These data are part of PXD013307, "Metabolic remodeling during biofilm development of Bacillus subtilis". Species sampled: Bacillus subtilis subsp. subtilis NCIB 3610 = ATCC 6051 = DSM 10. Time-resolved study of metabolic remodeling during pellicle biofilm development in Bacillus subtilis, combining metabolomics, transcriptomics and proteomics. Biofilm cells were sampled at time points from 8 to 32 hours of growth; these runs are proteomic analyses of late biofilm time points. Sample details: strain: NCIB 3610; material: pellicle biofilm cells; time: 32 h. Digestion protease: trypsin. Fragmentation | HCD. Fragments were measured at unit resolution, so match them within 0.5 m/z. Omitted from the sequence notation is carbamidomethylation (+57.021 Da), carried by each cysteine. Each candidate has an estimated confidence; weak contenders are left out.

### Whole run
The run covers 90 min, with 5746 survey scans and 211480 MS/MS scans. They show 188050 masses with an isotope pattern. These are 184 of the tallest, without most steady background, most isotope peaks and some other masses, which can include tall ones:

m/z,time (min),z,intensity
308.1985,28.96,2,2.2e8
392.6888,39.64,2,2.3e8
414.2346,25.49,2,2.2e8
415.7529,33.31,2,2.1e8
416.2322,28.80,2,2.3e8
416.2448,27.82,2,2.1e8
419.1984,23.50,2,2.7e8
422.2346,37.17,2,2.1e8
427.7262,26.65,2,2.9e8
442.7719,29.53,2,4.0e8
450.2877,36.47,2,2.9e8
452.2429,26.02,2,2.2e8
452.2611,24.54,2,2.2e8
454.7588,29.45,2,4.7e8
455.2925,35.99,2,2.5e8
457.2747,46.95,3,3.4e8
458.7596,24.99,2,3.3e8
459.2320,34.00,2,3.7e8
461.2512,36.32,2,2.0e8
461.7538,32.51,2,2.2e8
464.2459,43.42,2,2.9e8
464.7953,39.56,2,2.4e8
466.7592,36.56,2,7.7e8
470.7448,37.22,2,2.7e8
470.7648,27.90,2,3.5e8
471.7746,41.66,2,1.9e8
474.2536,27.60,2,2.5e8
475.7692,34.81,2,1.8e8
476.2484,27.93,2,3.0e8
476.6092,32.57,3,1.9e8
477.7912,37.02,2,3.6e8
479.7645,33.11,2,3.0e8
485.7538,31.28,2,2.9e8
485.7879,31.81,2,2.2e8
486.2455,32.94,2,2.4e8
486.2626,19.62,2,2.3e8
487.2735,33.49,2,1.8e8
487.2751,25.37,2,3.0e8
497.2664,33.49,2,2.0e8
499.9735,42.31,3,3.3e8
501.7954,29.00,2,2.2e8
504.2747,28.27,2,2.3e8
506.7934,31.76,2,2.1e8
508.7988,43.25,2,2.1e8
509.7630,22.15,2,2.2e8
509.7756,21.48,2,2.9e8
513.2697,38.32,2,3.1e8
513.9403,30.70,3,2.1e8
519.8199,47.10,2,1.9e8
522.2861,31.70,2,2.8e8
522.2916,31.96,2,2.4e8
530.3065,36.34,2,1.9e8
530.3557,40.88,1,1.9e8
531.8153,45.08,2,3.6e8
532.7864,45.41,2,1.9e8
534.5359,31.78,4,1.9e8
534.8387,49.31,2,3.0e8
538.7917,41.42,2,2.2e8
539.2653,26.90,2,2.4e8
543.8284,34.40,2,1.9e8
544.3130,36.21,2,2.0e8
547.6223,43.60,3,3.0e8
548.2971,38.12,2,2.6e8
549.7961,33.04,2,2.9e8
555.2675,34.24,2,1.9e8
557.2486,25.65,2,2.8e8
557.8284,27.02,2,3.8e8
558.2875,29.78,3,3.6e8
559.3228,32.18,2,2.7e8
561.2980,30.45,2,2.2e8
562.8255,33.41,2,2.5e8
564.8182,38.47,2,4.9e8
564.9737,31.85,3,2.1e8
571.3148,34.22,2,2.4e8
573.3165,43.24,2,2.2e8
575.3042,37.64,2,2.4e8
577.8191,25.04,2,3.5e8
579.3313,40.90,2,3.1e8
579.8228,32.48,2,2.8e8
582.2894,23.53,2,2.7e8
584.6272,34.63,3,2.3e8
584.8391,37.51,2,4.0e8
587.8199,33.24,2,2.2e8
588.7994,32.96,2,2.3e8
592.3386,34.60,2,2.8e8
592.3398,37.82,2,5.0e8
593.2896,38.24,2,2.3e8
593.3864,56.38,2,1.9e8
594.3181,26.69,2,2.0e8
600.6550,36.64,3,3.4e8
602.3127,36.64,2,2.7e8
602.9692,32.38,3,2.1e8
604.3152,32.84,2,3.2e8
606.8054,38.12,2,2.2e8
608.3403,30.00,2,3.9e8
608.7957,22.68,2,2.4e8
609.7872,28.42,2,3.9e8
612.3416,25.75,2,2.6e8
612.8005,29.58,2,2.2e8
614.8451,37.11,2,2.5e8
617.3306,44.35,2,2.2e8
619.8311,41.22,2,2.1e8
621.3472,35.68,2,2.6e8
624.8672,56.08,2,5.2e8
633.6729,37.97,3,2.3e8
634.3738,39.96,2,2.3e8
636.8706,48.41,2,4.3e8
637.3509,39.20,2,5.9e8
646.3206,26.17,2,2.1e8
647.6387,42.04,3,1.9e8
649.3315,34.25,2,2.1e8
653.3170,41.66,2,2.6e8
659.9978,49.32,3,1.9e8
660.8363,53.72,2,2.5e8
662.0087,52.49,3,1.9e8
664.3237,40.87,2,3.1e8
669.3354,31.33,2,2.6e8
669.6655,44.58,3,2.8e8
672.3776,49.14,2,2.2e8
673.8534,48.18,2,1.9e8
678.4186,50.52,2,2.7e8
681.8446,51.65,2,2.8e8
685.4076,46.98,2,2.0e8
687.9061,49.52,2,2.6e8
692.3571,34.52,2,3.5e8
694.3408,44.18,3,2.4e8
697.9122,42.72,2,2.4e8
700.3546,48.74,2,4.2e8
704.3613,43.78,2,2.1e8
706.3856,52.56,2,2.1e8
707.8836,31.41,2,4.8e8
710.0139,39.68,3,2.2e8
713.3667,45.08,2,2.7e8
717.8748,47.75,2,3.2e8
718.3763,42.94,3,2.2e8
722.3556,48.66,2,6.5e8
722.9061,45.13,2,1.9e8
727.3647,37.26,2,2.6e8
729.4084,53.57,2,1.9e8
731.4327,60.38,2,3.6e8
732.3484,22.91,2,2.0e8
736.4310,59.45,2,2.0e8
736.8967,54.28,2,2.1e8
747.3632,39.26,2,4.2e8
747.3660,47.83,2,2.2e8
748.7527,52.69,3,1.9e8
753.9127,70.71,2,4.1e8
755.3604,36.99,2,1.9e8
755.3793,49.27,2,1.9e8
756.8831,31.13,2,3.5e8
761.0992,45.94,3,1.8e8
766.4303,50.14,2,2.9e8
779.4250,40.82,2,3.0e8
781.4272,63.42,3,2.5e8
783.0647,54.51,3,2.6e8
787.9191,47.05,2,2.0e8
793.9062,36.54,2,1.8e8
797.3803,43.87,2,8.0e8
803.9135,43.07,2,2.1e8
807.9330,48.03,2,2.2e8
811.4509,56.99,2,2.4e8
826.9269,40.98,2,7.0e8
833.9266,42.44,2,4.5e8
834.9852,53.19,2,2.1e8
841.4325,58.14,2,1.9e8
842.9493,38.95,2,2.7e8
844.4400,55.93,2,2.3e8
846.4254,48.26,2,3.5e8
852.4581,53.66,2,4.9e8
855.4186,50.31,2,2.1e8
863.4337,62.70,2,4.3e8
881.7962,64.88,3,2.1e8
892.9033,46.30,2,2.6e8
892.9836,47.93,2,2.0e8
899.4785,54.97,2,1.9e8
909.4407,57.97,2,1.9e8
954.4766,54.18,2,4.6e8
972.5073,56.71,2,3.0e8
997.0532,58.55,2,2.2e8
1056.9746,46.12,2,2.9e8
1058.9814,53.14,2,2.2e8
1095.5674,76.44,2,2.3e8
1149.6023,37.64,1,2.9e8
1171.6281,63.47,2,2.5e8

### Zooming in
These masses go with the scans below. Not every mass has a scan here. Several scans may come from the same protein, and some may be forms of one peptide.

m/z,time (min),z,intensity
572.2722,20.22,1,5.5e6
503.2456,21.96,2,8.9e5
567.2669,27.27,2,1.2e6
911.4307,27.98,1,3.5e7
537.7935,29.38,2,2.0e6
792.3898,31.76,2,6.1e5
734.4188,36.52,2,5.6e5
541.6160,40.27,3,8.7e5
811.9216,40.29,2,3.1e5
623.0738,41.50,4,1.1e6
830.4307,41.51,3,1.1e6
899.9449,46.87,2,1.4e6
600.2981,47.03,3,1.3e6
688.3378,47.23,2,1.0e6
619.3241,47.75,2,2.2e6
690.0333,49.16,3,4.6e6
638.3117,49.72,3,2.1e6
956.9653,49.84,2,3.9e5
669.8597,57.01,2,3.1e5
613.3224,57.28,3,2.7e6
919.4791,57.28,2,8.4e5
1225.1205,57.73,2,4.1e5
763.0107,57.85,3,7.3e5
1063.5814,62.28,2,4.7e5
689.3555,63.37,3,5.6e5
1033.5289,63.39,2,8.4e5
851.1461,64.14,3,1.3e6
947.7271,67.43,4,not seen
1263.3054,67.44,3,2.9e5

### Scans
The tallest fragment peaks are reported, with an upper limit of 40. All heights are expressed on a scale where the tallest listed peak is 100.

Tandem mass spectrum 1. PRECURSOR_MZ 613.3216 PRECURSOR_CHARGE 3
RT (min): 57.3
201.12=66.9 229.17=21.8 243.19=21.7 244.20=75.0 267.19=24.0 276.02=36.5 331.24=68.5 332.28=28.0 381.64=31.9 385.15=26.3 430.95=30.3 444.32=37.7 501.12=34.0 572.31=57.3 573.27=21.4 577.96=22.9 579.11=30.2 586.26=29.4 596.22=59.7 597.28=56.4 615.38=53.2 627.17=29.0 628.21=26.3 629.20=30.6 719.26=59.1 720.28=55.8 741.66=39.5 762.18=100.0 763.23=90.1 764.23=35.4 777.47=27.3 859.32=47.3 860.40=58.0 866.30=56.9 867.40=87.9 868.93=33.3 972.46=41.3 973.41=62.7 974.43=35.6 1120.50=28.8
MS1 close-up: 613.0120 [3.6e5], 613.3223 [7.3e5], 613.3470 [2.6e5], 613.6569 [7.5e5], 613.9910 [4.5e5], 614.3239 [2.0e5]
Peak labels: 762.18 is b_6, 244.20 is y_2, 331.24 is y_3, 201.12 is a_2, 596.22 is y_10^2, 719.26 is y_6, 572.31 is y_5, 866.30 is y_7, 859.32 is b_7, 972.46 is b_8, 444.32 is y_4, 381.64 is b_6^2, 229.17 is b_2, 573.27 is y_5+i
Leading candidate: DIDRFDPLFFQISPK (0.99)

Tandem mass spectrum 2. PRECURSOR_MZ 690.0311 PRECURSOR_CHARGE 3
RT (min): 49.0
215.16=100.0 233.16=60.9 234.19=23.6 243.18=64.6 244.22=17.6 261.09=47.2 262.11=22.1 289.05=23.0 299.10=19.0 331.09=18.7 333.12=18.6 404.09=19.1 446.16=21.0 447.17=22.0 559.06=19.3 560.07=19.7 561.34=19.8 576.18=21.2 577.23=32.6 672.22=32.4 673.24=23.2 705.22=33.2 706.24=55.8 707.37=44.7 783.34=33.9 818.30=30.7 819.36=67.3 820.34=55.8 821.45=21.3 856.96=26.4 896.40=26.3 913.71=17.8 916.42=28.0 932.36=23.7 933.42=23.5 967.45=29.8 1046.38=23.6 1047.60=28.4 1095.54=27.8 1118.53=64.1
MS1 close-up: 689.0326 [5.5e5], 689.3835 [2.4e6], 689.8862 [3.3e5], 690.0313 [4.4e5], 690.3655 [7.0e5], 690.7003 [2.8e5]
Peak labels: 215.16 is a_2, 243.18 is b_2 or b_4^2, 783.34 is y_7, 967.45 is y_9, 1095.54 is y_10, 856.96 is y_15^2, 896.40 is y_8, 331.09 is y_3, 913.71 is y_16^2
Leading candidate: EILECQTVQALSDHLALK (0.90)

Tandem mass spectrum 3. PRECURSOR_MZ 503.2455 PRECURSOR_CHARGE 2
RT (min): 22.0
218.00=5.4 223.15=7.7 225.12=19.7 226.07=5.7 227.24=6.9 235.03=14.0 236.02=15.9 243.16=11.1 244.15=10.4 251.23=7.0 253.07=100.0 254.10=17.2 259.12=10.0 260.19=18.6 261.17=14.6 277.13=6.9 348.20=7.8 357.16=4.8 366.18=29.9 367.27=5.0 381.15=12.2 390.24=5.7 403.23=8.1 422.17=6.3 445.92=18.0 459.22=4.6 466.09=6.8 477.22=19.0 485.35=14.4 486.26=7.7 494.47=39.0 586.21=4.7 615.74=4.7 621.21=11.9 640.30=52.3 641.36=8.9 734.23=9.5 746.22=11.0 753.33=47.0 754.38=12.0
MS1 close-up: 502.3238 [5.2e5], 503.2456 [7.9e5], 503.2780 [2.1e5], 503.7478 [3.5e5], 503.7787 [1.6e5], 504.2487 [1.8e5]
Peak labels: 253.07 is b_2, 640.30 is y_5, 753.33 is y_6, 494.47 is precursor-18^2, 366.18 is b_3, 225.12 is a_2, 477.22 is y_4, 260.19 is y_2, 445.92 is y_7^2, 235.03 is b_2-18, 754.38 is y_6+i, 243.16 is y_2-17, 746.22 is b_6, 641.36 is y_5+i, 403.23 is y_3-17, 348.20 is b_3-18, 367.27 is b_3+i, 586.21 is b_5, 459.22 is y_4-18
Leading candidate: DHIYGCIK (0.99)

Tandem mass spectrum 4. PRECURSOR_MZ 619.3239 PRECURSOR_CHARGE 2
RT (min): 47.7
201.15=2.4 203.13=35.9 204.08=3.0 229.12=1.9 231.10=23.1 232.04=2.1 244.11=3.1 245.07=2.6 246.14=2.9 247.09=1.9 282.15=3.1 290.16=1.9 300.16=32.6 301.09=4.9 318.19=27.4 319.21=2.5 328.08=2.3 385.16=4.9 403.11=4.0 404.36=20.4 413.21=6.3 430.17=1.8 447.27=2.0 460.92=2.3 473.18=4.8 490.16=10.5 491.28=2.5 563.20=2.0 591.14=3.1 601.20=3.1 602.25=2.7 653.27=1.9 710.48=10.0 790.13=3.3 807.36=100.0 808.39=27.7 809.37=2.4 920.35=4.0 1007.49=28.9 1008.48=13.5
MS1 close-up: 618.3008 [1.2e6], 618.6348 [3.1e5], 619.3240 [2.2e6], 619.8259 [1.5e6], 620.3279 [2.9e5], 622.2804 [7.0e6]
Peak labels: 807.36 is y_7, 203.13 is a_2, 300.16 is b_3-18, 1007.49 is y_9, 808.39 is y_7+i, 318.19 is b_3, 231.10 is b_2, 404.36 is y_7^2, 1008.48 is y_9+i, 490.16 is y_4, 710.48 is y_6, 413.21 is b_4-18, 473.18 is y_4-17, 920.35 is y_8, 246.14 is y_2, 491.28 is y_4+i, 460.92 is y_8^2, 653.27 is y_5, 229.12 is y_2-17, 290.16 is a_3
Leading candidate: MVSLPGYPFAR (0.99)

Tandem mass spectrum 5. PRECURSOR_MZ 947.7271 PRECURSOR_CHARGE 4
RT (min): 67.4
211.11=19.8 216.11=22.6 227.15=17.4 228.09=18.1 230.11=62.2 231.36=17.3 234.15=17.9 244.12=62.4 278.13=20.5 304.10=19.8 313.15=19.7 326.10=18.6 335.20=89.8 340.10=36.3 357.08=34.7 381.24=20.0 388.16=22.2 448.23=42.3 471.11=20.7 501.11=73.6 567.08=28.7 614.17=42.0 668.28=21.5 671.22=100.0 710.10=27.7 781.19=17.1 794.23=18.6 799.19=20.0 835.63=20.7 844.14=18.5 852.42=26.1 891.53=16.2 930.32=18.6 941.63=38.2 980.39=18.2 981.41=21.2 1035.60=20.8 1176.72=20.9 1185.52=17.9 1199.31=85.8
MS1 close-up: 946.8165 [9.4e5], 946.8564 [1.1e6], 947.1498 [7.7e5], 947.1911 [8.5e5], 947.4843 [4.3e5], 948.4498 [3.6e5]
Peak labels: 244.12 is b_2, 340.10 is b_3-17, 357.08 is b_3, 710.10 is y_13^2, 852.42 is y_8, 216.11 is y_2-18 or a_2, 668.28 is y_6, 981.41 is y_19^2, 471.11 is b_4, 381.24 is y_3, 980.39 is y_9, 234.15 is y_2, 1185.52 is b_22^2
Leading candidate: NEINPLDIQYVMAHSTGSNLGDPLEVQALTSVFSK (0.90)

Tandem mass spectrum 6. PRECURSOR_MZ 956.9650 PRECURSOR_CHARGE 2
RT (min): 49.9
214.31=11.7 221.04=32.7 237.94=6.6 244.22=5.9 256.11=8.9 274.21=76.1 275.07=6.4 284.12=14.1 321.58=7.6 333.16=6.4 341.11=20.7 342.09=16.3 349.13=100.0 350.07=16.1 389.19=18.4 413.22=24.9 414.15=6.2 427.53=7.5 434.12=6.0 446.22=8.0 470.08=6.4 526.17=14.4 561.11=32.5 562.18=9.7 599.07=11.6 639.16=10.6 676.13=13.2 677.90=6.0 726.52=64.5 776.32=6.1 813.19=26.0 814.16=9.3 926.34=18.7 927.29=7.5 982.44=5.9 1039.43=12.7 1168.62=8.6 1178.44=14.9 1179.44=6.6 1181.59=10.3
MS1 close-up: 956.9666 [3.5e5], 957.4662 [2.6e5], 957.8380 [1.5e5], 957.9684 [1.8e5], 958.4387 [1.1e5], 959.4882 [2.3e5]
Peak labels: 349.13 is b_3, 274.21 is y_2, 726.52 is y_12^2, 221.04 is b_2, 561.11 is y_5, 813.19 is y_7, 926.34 is y_8, 389.19 is y_3, 350.07 is b_3+i, 676.13 is y_6, 1039.43 is y_9, 562.18 is y_5+i, 814.16 is y_7+i, 256.11 is y_2-18, 1168.62 is y_10, 927.29 is y_8+i, 677.90 is y_11^2, 434.12 is a_4
Leading candidate: GYQIPWELLHDGDDVR (0.99)

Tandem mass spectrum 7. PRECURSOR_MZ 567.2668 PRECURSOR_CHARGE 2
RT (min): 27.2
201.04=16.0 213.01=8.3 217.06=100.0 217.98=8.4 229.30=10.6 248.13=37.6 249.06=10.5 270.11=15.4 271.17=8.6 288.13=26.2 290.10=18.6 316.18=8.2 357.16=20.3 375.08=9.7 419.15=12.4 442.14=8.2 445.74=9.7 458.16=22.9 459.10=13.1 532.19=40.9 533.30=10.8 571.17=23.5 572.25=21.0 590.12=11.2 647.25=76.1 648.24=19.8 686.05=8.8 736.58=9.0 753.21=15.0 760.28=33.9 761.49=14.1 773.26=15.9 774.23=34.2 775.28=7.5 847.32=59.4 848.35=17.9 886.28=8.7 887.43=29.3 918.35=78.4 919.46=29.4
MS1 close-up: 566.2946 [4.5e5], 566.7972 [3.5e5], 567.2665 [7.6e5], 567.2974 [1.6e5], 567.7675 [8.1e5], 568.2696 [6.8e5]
Peak labels: 248.13 is b_2, 571.17 is y_5, 458.16 is y_4, 773.26 is y_7 or b_7, 886.28 is y_8
Leading candidate: SCISDIPGER (0.90)

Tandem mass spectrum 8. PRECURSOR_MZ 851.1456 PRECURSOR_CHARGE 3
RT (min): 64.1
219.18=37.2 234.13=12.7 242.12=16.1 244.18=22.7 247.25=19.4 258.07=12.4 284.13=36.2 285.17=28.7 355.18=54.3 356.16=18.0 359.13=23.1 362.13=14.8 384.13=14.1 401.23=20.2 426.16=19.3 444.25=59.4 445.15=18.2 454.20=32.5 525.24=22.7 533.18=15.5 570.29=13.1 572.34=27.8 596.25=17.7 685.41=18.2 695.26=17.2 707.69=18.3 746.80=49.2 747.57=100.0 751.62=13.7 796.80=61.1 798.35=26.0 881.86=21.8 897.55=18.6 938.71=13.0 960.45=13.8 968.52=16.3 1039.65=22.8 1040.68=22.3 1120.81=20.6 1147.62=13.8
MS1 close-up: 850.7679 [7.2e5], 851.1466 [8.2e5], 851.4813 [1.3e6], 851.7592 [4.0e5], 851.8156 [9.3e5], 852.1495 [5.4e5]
Peak labels: 796.80 is y_16^2, 444.25 is y_4, 746.80 is y_15^2, 219.18 is a_2, 572.34 is y_5, 1039.65 is y_10, 881.86 is y_18^2, 1120.81 is y_11-18, 247.25 is b_2, 426.16 is y_4-18, 897.55 is y_8, 707.69 is b_14^2, 685.41 is y_6, 445.15 is y_4+i, 968.52 is y_9, 362.13 is b_3, 960.45 is b_9, 938.71 is y_19^2, 234.13 is y_2
Leading candidate: VFDQDANGLVPGEAVAAVLLKPLSK (0.99)

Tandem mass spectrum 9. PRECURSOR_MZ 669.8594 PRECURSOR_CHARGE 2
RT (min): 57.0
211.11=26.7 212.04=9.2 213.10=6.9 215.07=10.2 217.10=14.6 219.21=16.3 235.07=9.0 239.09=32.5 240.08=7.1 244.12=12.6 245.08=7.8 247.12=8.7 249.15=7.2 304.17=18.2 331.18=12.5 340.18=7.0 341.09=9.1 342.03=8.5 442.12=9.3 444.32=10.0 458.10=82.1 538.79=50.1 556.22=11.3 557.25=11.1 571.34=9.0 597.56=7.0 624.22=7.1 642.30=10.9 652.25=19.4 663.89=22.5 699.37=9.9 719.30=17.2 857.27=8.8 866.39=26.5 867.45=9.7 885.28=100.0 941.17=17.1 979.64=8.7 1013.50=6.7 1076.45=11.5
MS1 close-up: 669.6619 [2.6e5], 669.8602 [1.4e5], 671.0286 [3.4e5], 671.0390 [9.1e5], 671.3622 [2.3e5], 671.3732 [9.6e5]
Relative to scan 1, the neutral mass is about 499.24 Da lighter. Recurring here: that scan's y_2, y_3, y_4, y_6 and y_7.
Peak labels: 538.79 is y_9^2, 866.39 is y_7, 719.30 is y_6, 244.12 is y_2, 331.18 is y_3, 1076.45 is y_9, 444.32 is y_4, 867.45 is y_7+i, 235.07 is a_2, 979.64 is y_8
Leading candidate: FDPLFFQISPK (0.99)

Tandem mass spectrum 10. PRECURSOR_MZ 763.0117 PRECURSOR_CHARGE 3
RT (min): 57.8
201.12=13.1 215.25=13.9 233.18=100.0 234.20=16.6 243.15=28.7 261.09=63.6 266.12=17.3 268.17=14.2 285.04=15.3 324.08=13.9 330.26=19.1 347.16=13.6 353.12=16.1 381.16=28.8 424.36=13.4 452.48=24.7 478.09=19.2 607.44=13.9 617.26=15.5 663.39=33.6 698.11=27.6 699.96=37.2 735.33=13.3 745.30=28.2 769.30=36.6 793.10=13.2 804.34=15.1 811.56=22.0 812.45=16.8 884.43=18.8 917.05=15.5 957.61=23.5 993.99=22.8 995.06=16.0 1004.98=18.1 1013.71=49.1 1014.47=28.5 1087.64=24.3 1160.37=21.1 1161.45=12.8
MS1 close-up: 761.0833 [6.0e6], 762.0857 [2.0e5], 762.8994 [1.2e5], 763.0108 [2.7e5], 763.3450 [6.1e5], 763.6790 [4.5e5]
Peak labels: 233.18 is a_2, 261.09 is b_2, 1013.71 is y_17^2, 699.96 is y_12^2, 769.30 is y_7, 243.15 is b_2-18, 698.11 is y_6, 1087.64 is y_18^2, 957.61 is y_16^2, 1160.37 is y_10, 478.09 is y_4, 884.43 is y_8, 1004.98 is y_17-18^2, 347.16 is y_3, 793.10 is y_13^2, 1161.45 is y_10+i
Leading candidate: IFLEEAWHTFEDAGYMGDR (0.99)

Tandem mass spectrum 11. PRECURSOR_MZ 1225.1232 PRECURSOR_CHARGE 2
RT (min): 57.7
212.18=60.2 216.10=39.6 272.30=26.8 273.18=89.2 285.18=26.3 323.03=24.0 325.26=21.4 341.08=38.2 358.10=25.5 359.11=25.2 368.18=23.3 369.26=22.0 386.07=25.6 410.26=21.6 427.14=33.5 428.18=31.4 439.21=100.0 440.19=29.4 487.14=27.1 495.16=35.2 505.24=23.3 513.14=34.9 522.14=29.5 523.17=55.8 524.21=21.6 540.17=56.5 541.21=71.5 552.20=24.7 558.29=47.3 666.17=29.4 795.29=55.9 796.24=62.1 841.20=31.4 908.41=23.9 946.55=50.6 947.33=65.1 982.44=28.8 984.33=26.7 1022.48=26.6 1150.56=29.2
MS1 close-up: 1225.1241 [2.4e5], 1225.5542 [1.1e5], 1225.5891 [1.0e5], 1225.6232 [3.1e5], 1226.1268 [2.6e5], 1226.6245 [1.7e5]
Peak labels: 439.21 is y_3, 273.18 is b_3, 541.21 is b_6-17, 540.17 is b_6-18, 795.29 is y_6, 946.55 is y_16^2, 558.29 is b_6, 216.10 is b_2, 841.20 is y_14^2, 440.19 is y_3+i, 666.17 is y_5, 1150.56 is y_9, 982.44 is y_17^2, 487.14 is b_5, 386.07 is b_4, 358.10 is a_4, 552.20 is y_4, 908.41 is y_7, 368.18 is b_4-18
Leading candidate: TNGITAPNPFSQAELIENIYEK (0.99)

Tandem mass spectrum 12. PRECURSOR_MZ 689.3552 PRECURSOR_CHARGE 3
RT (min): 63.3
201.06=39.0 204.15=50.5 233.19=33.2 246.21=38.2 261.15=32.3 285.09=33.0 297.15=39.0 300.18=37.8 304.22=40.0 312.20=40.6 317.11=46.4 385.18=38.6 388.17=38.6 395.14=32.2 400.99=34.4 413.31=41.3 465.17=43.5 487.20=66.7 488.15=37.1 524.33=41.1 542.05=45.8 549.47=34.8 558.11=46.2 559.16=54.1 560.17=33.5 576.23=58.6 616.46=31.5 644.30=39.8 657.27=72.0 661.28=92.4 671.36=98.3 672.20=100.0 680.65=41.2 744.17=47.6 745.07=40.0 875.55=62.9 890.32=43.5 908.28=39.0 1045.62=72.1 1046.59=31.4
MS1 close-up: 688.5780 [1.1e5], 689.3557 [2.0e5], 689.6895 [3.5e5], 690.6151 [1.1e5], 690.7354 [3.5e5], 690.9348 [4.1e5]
Peak labels: 1045.62 is y_10, 487.20 is y_5, 875.55 is b_16^2 or y_8, 204.15 is y_2, 744.17 is y_7, 317.11 is y_3, 908.28 is b_8, 388.17 is y_4, 616.46 is y_6, 1046.59 is y_10+i
Leading candidate: GTYTDEQIIGLMQEVALGK (0.99)

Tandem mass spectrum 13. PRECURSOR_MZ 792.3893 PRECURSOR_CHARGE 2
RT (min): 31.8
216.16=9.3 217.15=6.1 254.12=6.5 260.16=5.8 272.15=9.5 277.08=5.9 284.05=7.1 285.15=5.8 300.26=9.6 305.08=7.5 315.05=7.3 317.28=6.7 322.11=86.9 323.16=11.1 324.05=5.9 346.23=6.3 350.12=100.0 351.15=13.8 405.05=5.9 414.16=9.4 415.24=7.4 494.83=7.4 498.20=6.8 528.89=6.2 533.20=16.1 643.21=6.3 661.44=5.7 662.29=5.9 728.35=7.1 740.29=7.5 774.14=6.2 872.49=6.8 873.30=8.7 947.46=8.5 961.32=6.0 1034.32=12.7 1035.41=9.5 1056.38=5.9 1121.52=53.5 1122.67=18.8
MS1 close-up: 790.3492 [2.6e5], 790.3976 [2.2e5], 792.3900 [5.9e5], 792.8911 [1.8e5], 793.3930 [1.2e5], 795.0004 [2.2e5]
Peak labels: 350.12 is b_2, 322.11 is a_2, 1121.52 is y_11, 1122.67 is y_11+i, 533.20 is y_5, 351.15 is b_2+i, 1034.32 is y_10 or b_9-17, 300.26 is y_3-17, 947.46 is y_9, 872.49 is y_8-18, 317.28 is y_3, 661.44 is y_6
Leading candidate: YWISSGTQQSEAVK (0.99)

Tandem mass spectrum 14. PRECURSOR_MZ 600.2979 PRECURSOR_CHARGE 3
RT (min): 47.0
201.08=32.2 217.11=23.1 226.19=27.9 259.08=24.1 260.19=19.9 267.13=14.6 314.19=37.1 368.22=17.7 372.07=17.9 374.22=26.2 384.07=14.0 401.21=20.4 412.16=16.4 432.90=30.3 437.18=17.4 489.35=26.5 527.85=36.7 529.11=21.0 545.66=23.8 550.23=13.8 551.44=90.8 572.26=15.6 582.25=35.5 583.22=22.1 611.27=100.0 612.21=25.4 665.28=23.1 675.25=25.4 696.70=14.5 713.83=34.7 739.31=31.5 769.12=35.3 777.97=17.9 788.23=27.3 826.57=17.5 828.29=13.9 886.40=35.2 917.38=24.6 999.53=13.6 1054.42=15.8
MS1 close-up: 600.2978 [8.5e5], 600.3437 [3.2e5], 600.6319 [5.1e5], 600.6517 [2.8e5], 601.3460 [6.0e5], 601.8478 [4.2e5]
Peak labels: 551.44 is y_14^3, 527.85 is y_8^2, 432.90 is b_8-18^2, 788.23 is y_6, 489.35 is y_4, 374.22 is y_3, 675.25 is y_5, 917.38 is y_7, 217.11 is a_2, 777.97 is y_13^2, 826.57 is y_14^2, 1054.42 is y_8
Leading candidate: FPQADSVHELWDNLK (0.99)

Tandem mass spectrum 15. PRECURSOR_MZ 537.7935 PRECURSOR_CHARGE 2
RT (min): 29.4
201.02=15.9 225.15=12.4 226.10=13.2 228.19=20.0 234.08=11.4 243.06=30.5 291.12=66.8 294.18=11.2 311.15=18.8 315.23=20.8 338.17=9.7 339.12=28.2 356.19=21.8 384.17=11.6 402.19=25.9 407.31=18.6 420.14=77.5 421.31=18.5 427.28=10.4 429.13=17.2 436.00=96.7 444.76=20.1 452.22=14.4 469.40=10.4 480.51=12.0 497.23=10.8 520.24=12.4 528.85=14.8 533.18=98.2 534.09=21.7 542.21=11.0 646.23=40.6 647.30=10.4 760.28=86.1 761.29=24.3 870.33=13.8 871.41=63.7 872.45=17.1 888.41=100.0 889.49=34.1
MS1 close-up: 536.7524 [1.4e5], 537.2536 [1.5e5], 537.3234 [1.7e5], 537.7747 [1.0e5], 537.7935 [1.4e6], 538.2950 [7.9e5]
Peak labels: 888.41 is y_8, 533.18 is y_5, 760.28 is y_7, 420.14 is y_4, 291.12 is y_3, 871.41 is y_8-17, 646.23 is y_6, 889.49 is y_8+i, 761.29 is y_7+i, 534.09 is y_5+i, 315.23 is b_3, 444.76 is y_8^2, 421.31 is y_4+i, 429.13 is b_4, 872.45 is y_8-17+i, 528.85 is precursor-18^2, 234.08 is y_2, 542.21 is b_5, 647.30 is y_6+i
Leading candidate: SVQNIIEGSK (0.99)

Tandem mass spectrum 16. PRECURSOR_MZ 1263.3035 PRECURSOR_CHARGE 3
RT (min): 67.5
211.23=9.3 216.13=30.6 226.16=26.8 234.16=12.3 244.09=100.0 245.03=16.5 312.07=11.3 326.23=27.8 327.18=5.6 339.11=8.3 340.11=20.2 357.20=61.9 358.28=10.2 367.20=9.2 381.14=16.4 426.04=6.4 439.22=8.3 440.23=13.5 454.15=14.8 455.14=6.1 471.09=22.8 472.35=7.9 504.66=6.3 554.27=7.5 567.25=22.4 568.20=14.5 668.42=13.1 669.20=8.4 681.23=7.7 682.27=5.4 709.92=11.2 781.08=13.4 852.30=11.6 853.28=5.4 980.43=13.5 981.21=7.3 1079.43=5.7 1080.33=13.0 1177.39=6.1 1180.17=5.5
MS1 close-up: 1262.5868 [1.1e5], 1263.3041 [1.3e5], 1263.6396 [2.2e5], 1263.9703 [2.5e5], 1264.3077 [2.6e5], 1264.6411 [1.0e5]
Same neutral mass as scan 5, at another charge and at about the same time. Recurring here: scan 5's b_3, b_4, y_2, y_3, y_6, y_8, y_9 and y_13^2.
Peak labels: 244.09 is b_2, 357.20 is b_3, 216.13 is a_2, 226.16 is b_2-18, 471.09 is b_4, 567.25 is y_5, 340.11 is b_3-17, 381.14 is y_3, 454.15 is b_4-17, 980.43 is y_9, 668.42 is y_6, 234.16 is y_2, 852.30 is y_8, 709.92 is y_13^2, 358.28 is b_3+i, 339.11 is b_3-18, 681.23 is b_6, 455.14 is b_4-17+i, 1079.43 is y_10, 853.28 is y_8+i
Leading candidate: NEINPLDIQYVMAHSTGSNLGDPLEVQALTSVFSK (0.90)

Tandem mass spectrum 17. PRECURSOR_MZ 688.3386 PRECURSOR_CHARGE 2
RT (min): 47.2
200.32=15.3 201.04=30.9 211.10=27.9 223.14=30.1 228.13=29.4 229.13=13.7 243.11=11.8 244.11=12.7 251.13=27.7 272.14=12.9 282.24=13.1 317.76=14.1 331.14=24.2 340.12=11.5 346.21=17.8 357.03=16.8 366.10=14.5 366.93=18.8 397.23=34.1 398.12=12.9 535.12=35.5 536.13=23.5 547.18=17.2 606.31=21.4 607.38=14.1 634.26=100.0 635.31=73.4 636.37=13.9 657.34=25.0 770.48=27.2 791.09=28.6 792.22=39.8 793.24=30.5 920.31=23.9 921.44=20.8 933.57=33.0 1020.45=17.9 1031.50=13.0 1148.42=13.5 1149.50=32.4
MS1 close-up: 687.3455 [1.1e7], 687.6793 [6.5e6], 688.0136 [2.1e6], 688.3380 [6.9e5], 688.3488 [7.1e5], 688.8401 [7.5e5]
Peak labels: 792.22 is y_6, 228.13 is b_2, 211.10 is b_2-17, 357.03 is b_3, 200.32 is a_2, 1148.42 is y_9, 340.12 is b_3-17
Leading candidate: NLENIAECWVK (0.90)

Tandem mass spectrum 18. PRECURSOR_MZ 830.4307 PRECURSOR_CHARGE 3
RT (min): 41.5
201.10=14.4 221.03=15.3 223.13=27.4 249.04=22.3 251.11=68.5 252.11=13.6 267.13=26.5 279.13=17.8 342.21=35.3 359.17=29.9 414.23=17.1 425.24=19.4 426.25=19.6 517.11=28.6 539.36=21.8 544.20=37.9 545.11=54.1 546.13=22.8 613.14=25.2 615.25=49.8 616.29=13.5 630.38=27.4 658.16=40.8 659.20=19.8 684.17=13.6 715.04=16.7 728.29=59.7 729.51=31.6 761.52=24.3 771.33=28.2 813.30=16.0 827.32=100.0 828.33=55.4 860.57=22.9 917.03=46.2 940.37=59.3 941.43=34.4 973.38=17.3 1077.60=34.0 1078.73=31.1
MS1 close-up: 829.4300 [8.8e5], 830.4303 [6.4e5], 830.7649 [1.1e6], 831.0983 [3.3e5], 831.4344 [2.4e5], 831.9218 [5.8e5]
Peak labels: 827.32 is y_8, 251.11 is a_2, 728.29 is y_7, 940.37 is y_9, 828.33 is y_8+i, 545.11 is b_4, 615.25 is y_6, 658.16 is b_5, 544.20 is y_5, 941.43 is y_9+i, 1077.60 is y_10, 359.17 is y_3, 517.11 is a_4 or b_13^3, 771.33 is b_6, 546.13 is b_4+i, 539.36 is y_10^2, 659.20 is b_5+i, 426.25 is y_12^3, 279.13 is b_2, 973.38 is b_17^2 or y_18^2, 414.23 is y_8^2, 616.29 is y_6+i
Leading candidate: MFEHILAQQDAQHLVIAGQPSR (0.99)

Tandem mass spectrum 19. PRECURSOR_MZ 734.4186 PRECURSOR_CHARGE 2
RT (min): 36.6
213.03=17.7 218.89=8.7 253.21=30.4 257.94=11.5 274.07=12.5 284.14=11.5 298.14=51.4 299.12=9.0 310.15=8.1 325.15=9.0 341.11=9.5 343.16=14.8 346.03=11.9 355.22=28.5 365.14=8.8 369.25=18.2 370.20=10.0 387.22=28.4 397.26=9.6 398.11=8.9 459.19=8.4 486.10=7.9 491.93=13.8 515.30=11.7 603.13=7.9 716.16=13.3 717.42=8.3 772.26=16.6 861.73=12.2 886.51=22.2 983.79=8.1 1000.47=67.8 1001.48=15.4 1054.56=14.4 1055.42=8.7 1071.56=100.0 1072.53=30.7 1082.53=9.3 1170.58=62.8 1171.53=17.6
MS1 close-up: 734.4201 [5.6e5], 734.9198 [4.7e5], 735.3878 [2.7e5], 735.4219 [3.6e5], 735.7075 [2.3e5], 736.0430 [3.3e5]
Peak labels: 1071.56 is y_9, 1000.47 is y_8, 1170.58 is y_10, 298.14 is b_3, 1072.53 is y_9+i, 387.22 is y_3, 886.51 is y_7, 369.25 is a_4 or y_3-18, 1171.53 is y_10+i, 772.26 is y_6, 1001.48 is y_8+i, 1054.56 is y_9-17, 274.07 is y_2, 515.30 is y_4, 397.26 is b_4, 1055.42 is y_9-17+i
Leading candidate: LAIVANNQEQLVR (0.99)

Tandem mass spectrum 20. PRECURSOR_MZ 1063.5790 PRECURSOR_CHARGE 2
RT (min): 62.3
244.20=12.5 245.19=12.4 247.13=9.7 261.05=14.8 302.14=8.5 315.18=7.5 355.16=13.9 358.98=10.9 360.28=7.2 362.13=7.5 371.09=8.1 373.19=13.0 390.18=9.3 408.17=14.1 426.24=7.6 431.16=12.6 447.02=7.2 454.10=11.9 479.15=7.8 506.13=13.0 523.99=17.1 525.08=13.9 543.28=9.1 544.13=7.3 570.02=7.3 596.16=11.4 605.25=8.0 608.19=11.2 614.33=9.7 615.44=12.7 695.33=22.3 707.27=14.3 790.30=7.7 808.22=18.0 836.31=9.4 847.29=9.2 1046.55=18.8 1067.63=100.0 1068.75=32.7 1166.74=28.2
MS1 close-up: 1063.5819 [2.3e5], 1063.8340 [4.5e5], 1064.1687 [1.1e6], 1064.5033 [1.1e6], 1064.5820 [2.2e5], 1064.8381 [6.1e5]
Compared with scan 8, this peptide measures about 425.27 Da lighter. Recurring here: that scan's b_2 and b_3. Shifted by that mass: scan 8's y_9 to 543.28 (y_5 here), y_10 to 614.33 (y_6 here).
Peak labels: 1067.63 is y_11, 1068.75 is y_11+i, 1166.74 is y_12, 355.16 is y_3-18, 373.19 is y_3, 247.13 is b_2, 614.33 is y_6, 847.29 is b_8, 543.28 is y_5, 605.25 is b_5, 790.30 is b_7, 362.13 is b_3
Leading candidate: VFDQDANGLVPGEAVAAVLLK (0.99)

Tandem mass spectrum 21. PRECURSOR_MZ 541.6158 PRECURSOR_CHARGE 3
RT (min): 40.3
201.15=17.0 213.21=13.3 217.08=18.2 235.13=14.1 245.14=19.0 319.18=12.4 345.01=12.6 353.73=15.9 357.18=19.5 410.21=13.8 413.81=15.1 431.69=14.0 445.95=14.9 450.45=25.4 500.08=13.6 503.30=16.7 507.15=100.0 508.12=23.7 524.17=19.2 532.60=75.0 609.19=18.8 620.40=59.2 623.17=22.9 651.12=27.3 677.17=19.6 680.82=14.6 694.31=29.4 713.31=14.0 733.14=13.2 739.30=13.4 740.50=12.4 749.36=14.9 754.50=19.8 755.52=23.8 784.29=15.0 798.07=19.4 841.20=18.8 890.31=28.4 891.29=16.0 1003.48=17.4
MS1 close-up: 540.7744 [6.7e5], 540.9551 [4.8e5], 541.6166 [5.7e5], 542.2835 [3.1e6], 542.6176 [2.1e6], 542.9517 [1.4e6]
Peak labels: 507.15 is y_5, 620.40 is y_6, 890.31 is b_8, 508.12 is y_5+i, 609.19 is b_5, 1003.48 is b_9, 891.29 is b_8+i, 353.73 is b_6^2, 445.95 is b_8^2, 410.21 is b_7^2, 319.18 is y_3
Leading candidate: QVHDEPIAIIGMSGR (0.99)

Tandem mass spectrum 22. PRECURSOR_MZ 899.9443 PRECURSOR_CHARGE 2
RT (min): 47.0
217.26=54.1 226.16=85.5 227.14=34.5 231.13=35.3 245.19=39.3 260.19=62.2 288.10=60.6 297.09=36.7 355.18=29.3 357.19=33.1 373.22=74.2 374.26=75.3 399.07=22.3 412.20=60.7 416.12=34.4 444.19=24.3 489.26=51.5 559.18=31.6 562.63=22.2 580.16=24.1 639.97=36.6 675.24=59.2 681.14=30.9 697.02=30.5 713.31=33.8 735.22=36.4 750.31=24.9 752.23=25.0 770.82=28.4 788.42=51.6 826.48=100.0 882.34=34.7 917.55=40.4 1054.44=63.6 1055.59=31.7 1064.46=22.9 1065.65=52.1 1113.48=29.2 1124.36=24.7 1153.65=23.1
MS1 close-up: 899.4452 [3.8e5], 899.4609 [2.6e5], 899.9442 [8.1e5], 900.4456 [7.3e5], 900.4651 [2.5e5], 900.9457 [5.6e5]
Same neutral mass as scan 14, at another charge and at about the same time. Recurring here: that scan's y_3, y_4, y_5, y_6, y_7, y_8 and y_14^2.
Peak labels: 826.48 is y_14^2, 374.26 is y_3, 373.22 is b_3, 1054.44 is y_8, 260.19 is y_2, 675.24 is y_5, 217.26 is a_2, 788.42 is y_6, 489.26 is y_4, 917.55 is y_7, 245.19 is b_2, 882.34 is b_8, 1055.59 is y_8+i, 559.18 is b_5, 355.18 is b_3-18, 770.82 is b_13^2, 1124.36 is b_10, 444.19 is b_4, 1153.65 is y_9, 562.63 is b_10^2
Leading candidate: FPQADSVHELWDNLK (0.99)

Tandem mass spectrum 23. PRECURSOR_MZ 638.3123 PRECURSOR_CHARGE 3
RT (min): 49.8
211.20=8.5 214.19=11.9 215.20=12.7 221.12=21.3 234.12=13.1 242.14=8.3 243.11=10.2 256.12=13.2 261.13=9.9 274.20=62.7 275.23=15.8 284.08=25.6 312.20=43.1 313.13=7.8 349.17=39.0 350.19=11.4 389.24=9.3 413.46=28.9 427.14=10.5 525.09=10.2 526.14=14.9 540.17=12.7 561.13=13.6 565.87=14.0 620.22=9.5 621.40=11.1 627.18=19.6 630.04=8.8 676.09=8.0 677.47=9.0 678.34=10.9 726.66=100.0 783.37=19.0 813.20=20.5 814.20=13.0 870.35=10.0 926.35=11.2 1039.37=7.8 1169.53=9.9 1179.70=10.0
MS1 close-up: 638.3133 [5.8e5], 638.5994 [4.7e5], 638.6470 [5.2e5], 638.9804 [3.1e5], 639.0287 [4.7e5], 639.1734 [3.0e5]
Same neutral mass as scan 6, in a different charge state and at about the same time. Shared peaks include scan 6's y_2, y_3, y_5, y_6, y_7, y_8, y_9 and y_12^2.
Peak labels: 726.66 is y_12^2, 274.20 is y_2, 349.17 is b_3, 221.12 is b_2, 813.20 is y_7, 783.37 is y_13^2, 561.13 is y_5, 256.12 is y_2-18, 814.20 is y_7+i, 350.19 is b_3+i, 926.35 is y_8, 870.35 is b_15^2, 389.24 is y_3, 676.09 is y_6, 1039.37 is y_9
Leading candidate: GYQIPWELLHDGDDVR (0.99)

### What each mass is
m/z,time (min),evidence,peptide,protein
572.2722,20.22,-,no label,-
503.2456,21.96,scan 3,DHIYGCIK,pksM
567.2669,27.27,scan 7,SCISDIPGER,pksM
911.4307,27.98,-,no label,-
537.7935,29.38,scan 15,SVQNIIEGSK,pksM
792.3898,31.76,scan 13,YWISSGTQQSEAVK,pksM
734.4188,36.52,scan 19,LAIVANNQEQLVR,pksM
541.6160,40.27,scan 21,QVHDEPIAIIGMSGR,pksM
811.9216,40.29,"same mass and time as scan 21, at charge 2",QVHDEPIAIIGMSGR,pksM
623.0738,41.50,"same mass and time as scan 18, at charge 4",MFEHILAQQDAQHLVIAGQPSR,pksM
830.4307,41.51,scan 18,MFEHILAQQDAQHLVIAGQPSR,pksM
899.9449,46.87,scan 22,FPQADSVHELWDNLK,pksM
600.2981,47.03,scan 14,FPQADSVHELWDNLK,pksM
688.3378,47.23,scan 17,NLENIAECWVK,pksM
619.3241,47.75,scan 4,MVSLPGYPFAR,pksM
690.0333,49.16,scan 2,EILECQTVQALSDHLALK,pksM
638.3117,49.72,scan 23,GYQIPWELLHDGDDVR,pksM
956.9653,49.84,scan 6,GYQIPWELLHDGDDVR,pksM
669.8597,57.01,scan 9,FDPLFFQISPK,pksM
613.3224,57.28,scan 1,DIDRFDPLFFQISPK,pksM
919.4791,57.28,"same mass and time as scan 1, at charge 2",DIDRFDPLFFQISPK,pksM
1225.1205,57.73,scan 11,TNGITAPNPFSQAELIENIYEK,pksM
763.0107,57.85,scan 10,IFLEEAWHTFEDAGYMGDR,pksM
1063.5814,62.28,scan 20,VFDQDANGLVPGEAVAAVLLK,pksM
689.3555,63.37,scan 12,GTYTDEQIIGLMQEVALGK,pksM
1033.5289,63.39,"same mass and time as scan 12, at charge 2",GTYTDEQIIGLMQEVALGK,pksM
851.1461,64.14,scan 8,VFDQDANGLVPGEAVAAVLLKPLSK,pksM
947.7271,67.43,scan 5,NEINPLDIQYVMAHSTGSNLGDPLEVQALTSVFSK,pksM
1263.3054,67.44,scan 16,NEINPLDIQYVMAHSTGSNLGDPLEVQALTSVFSK,pksM

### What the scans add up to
- Scans 1, 2, 3, 4, 5, 6, 7, 8, 9, 10, 11, 12, 13, 14, 15, 16, 17, 18, 19, 20, 21, 22 and 23: 20 peptides of Polyketide synthase PksM (pksM, P40872). These scans cover residues 3355-3376, 3526-3555, 3559-3568, 3591-3605, 3616-3634, 3743-3767, 3773-3780, 3790-3846, 4010-4022, 4068-4105, 4108-4121, 4194-4211, 4226-4244 and 4249-4258 of its 4262 residues.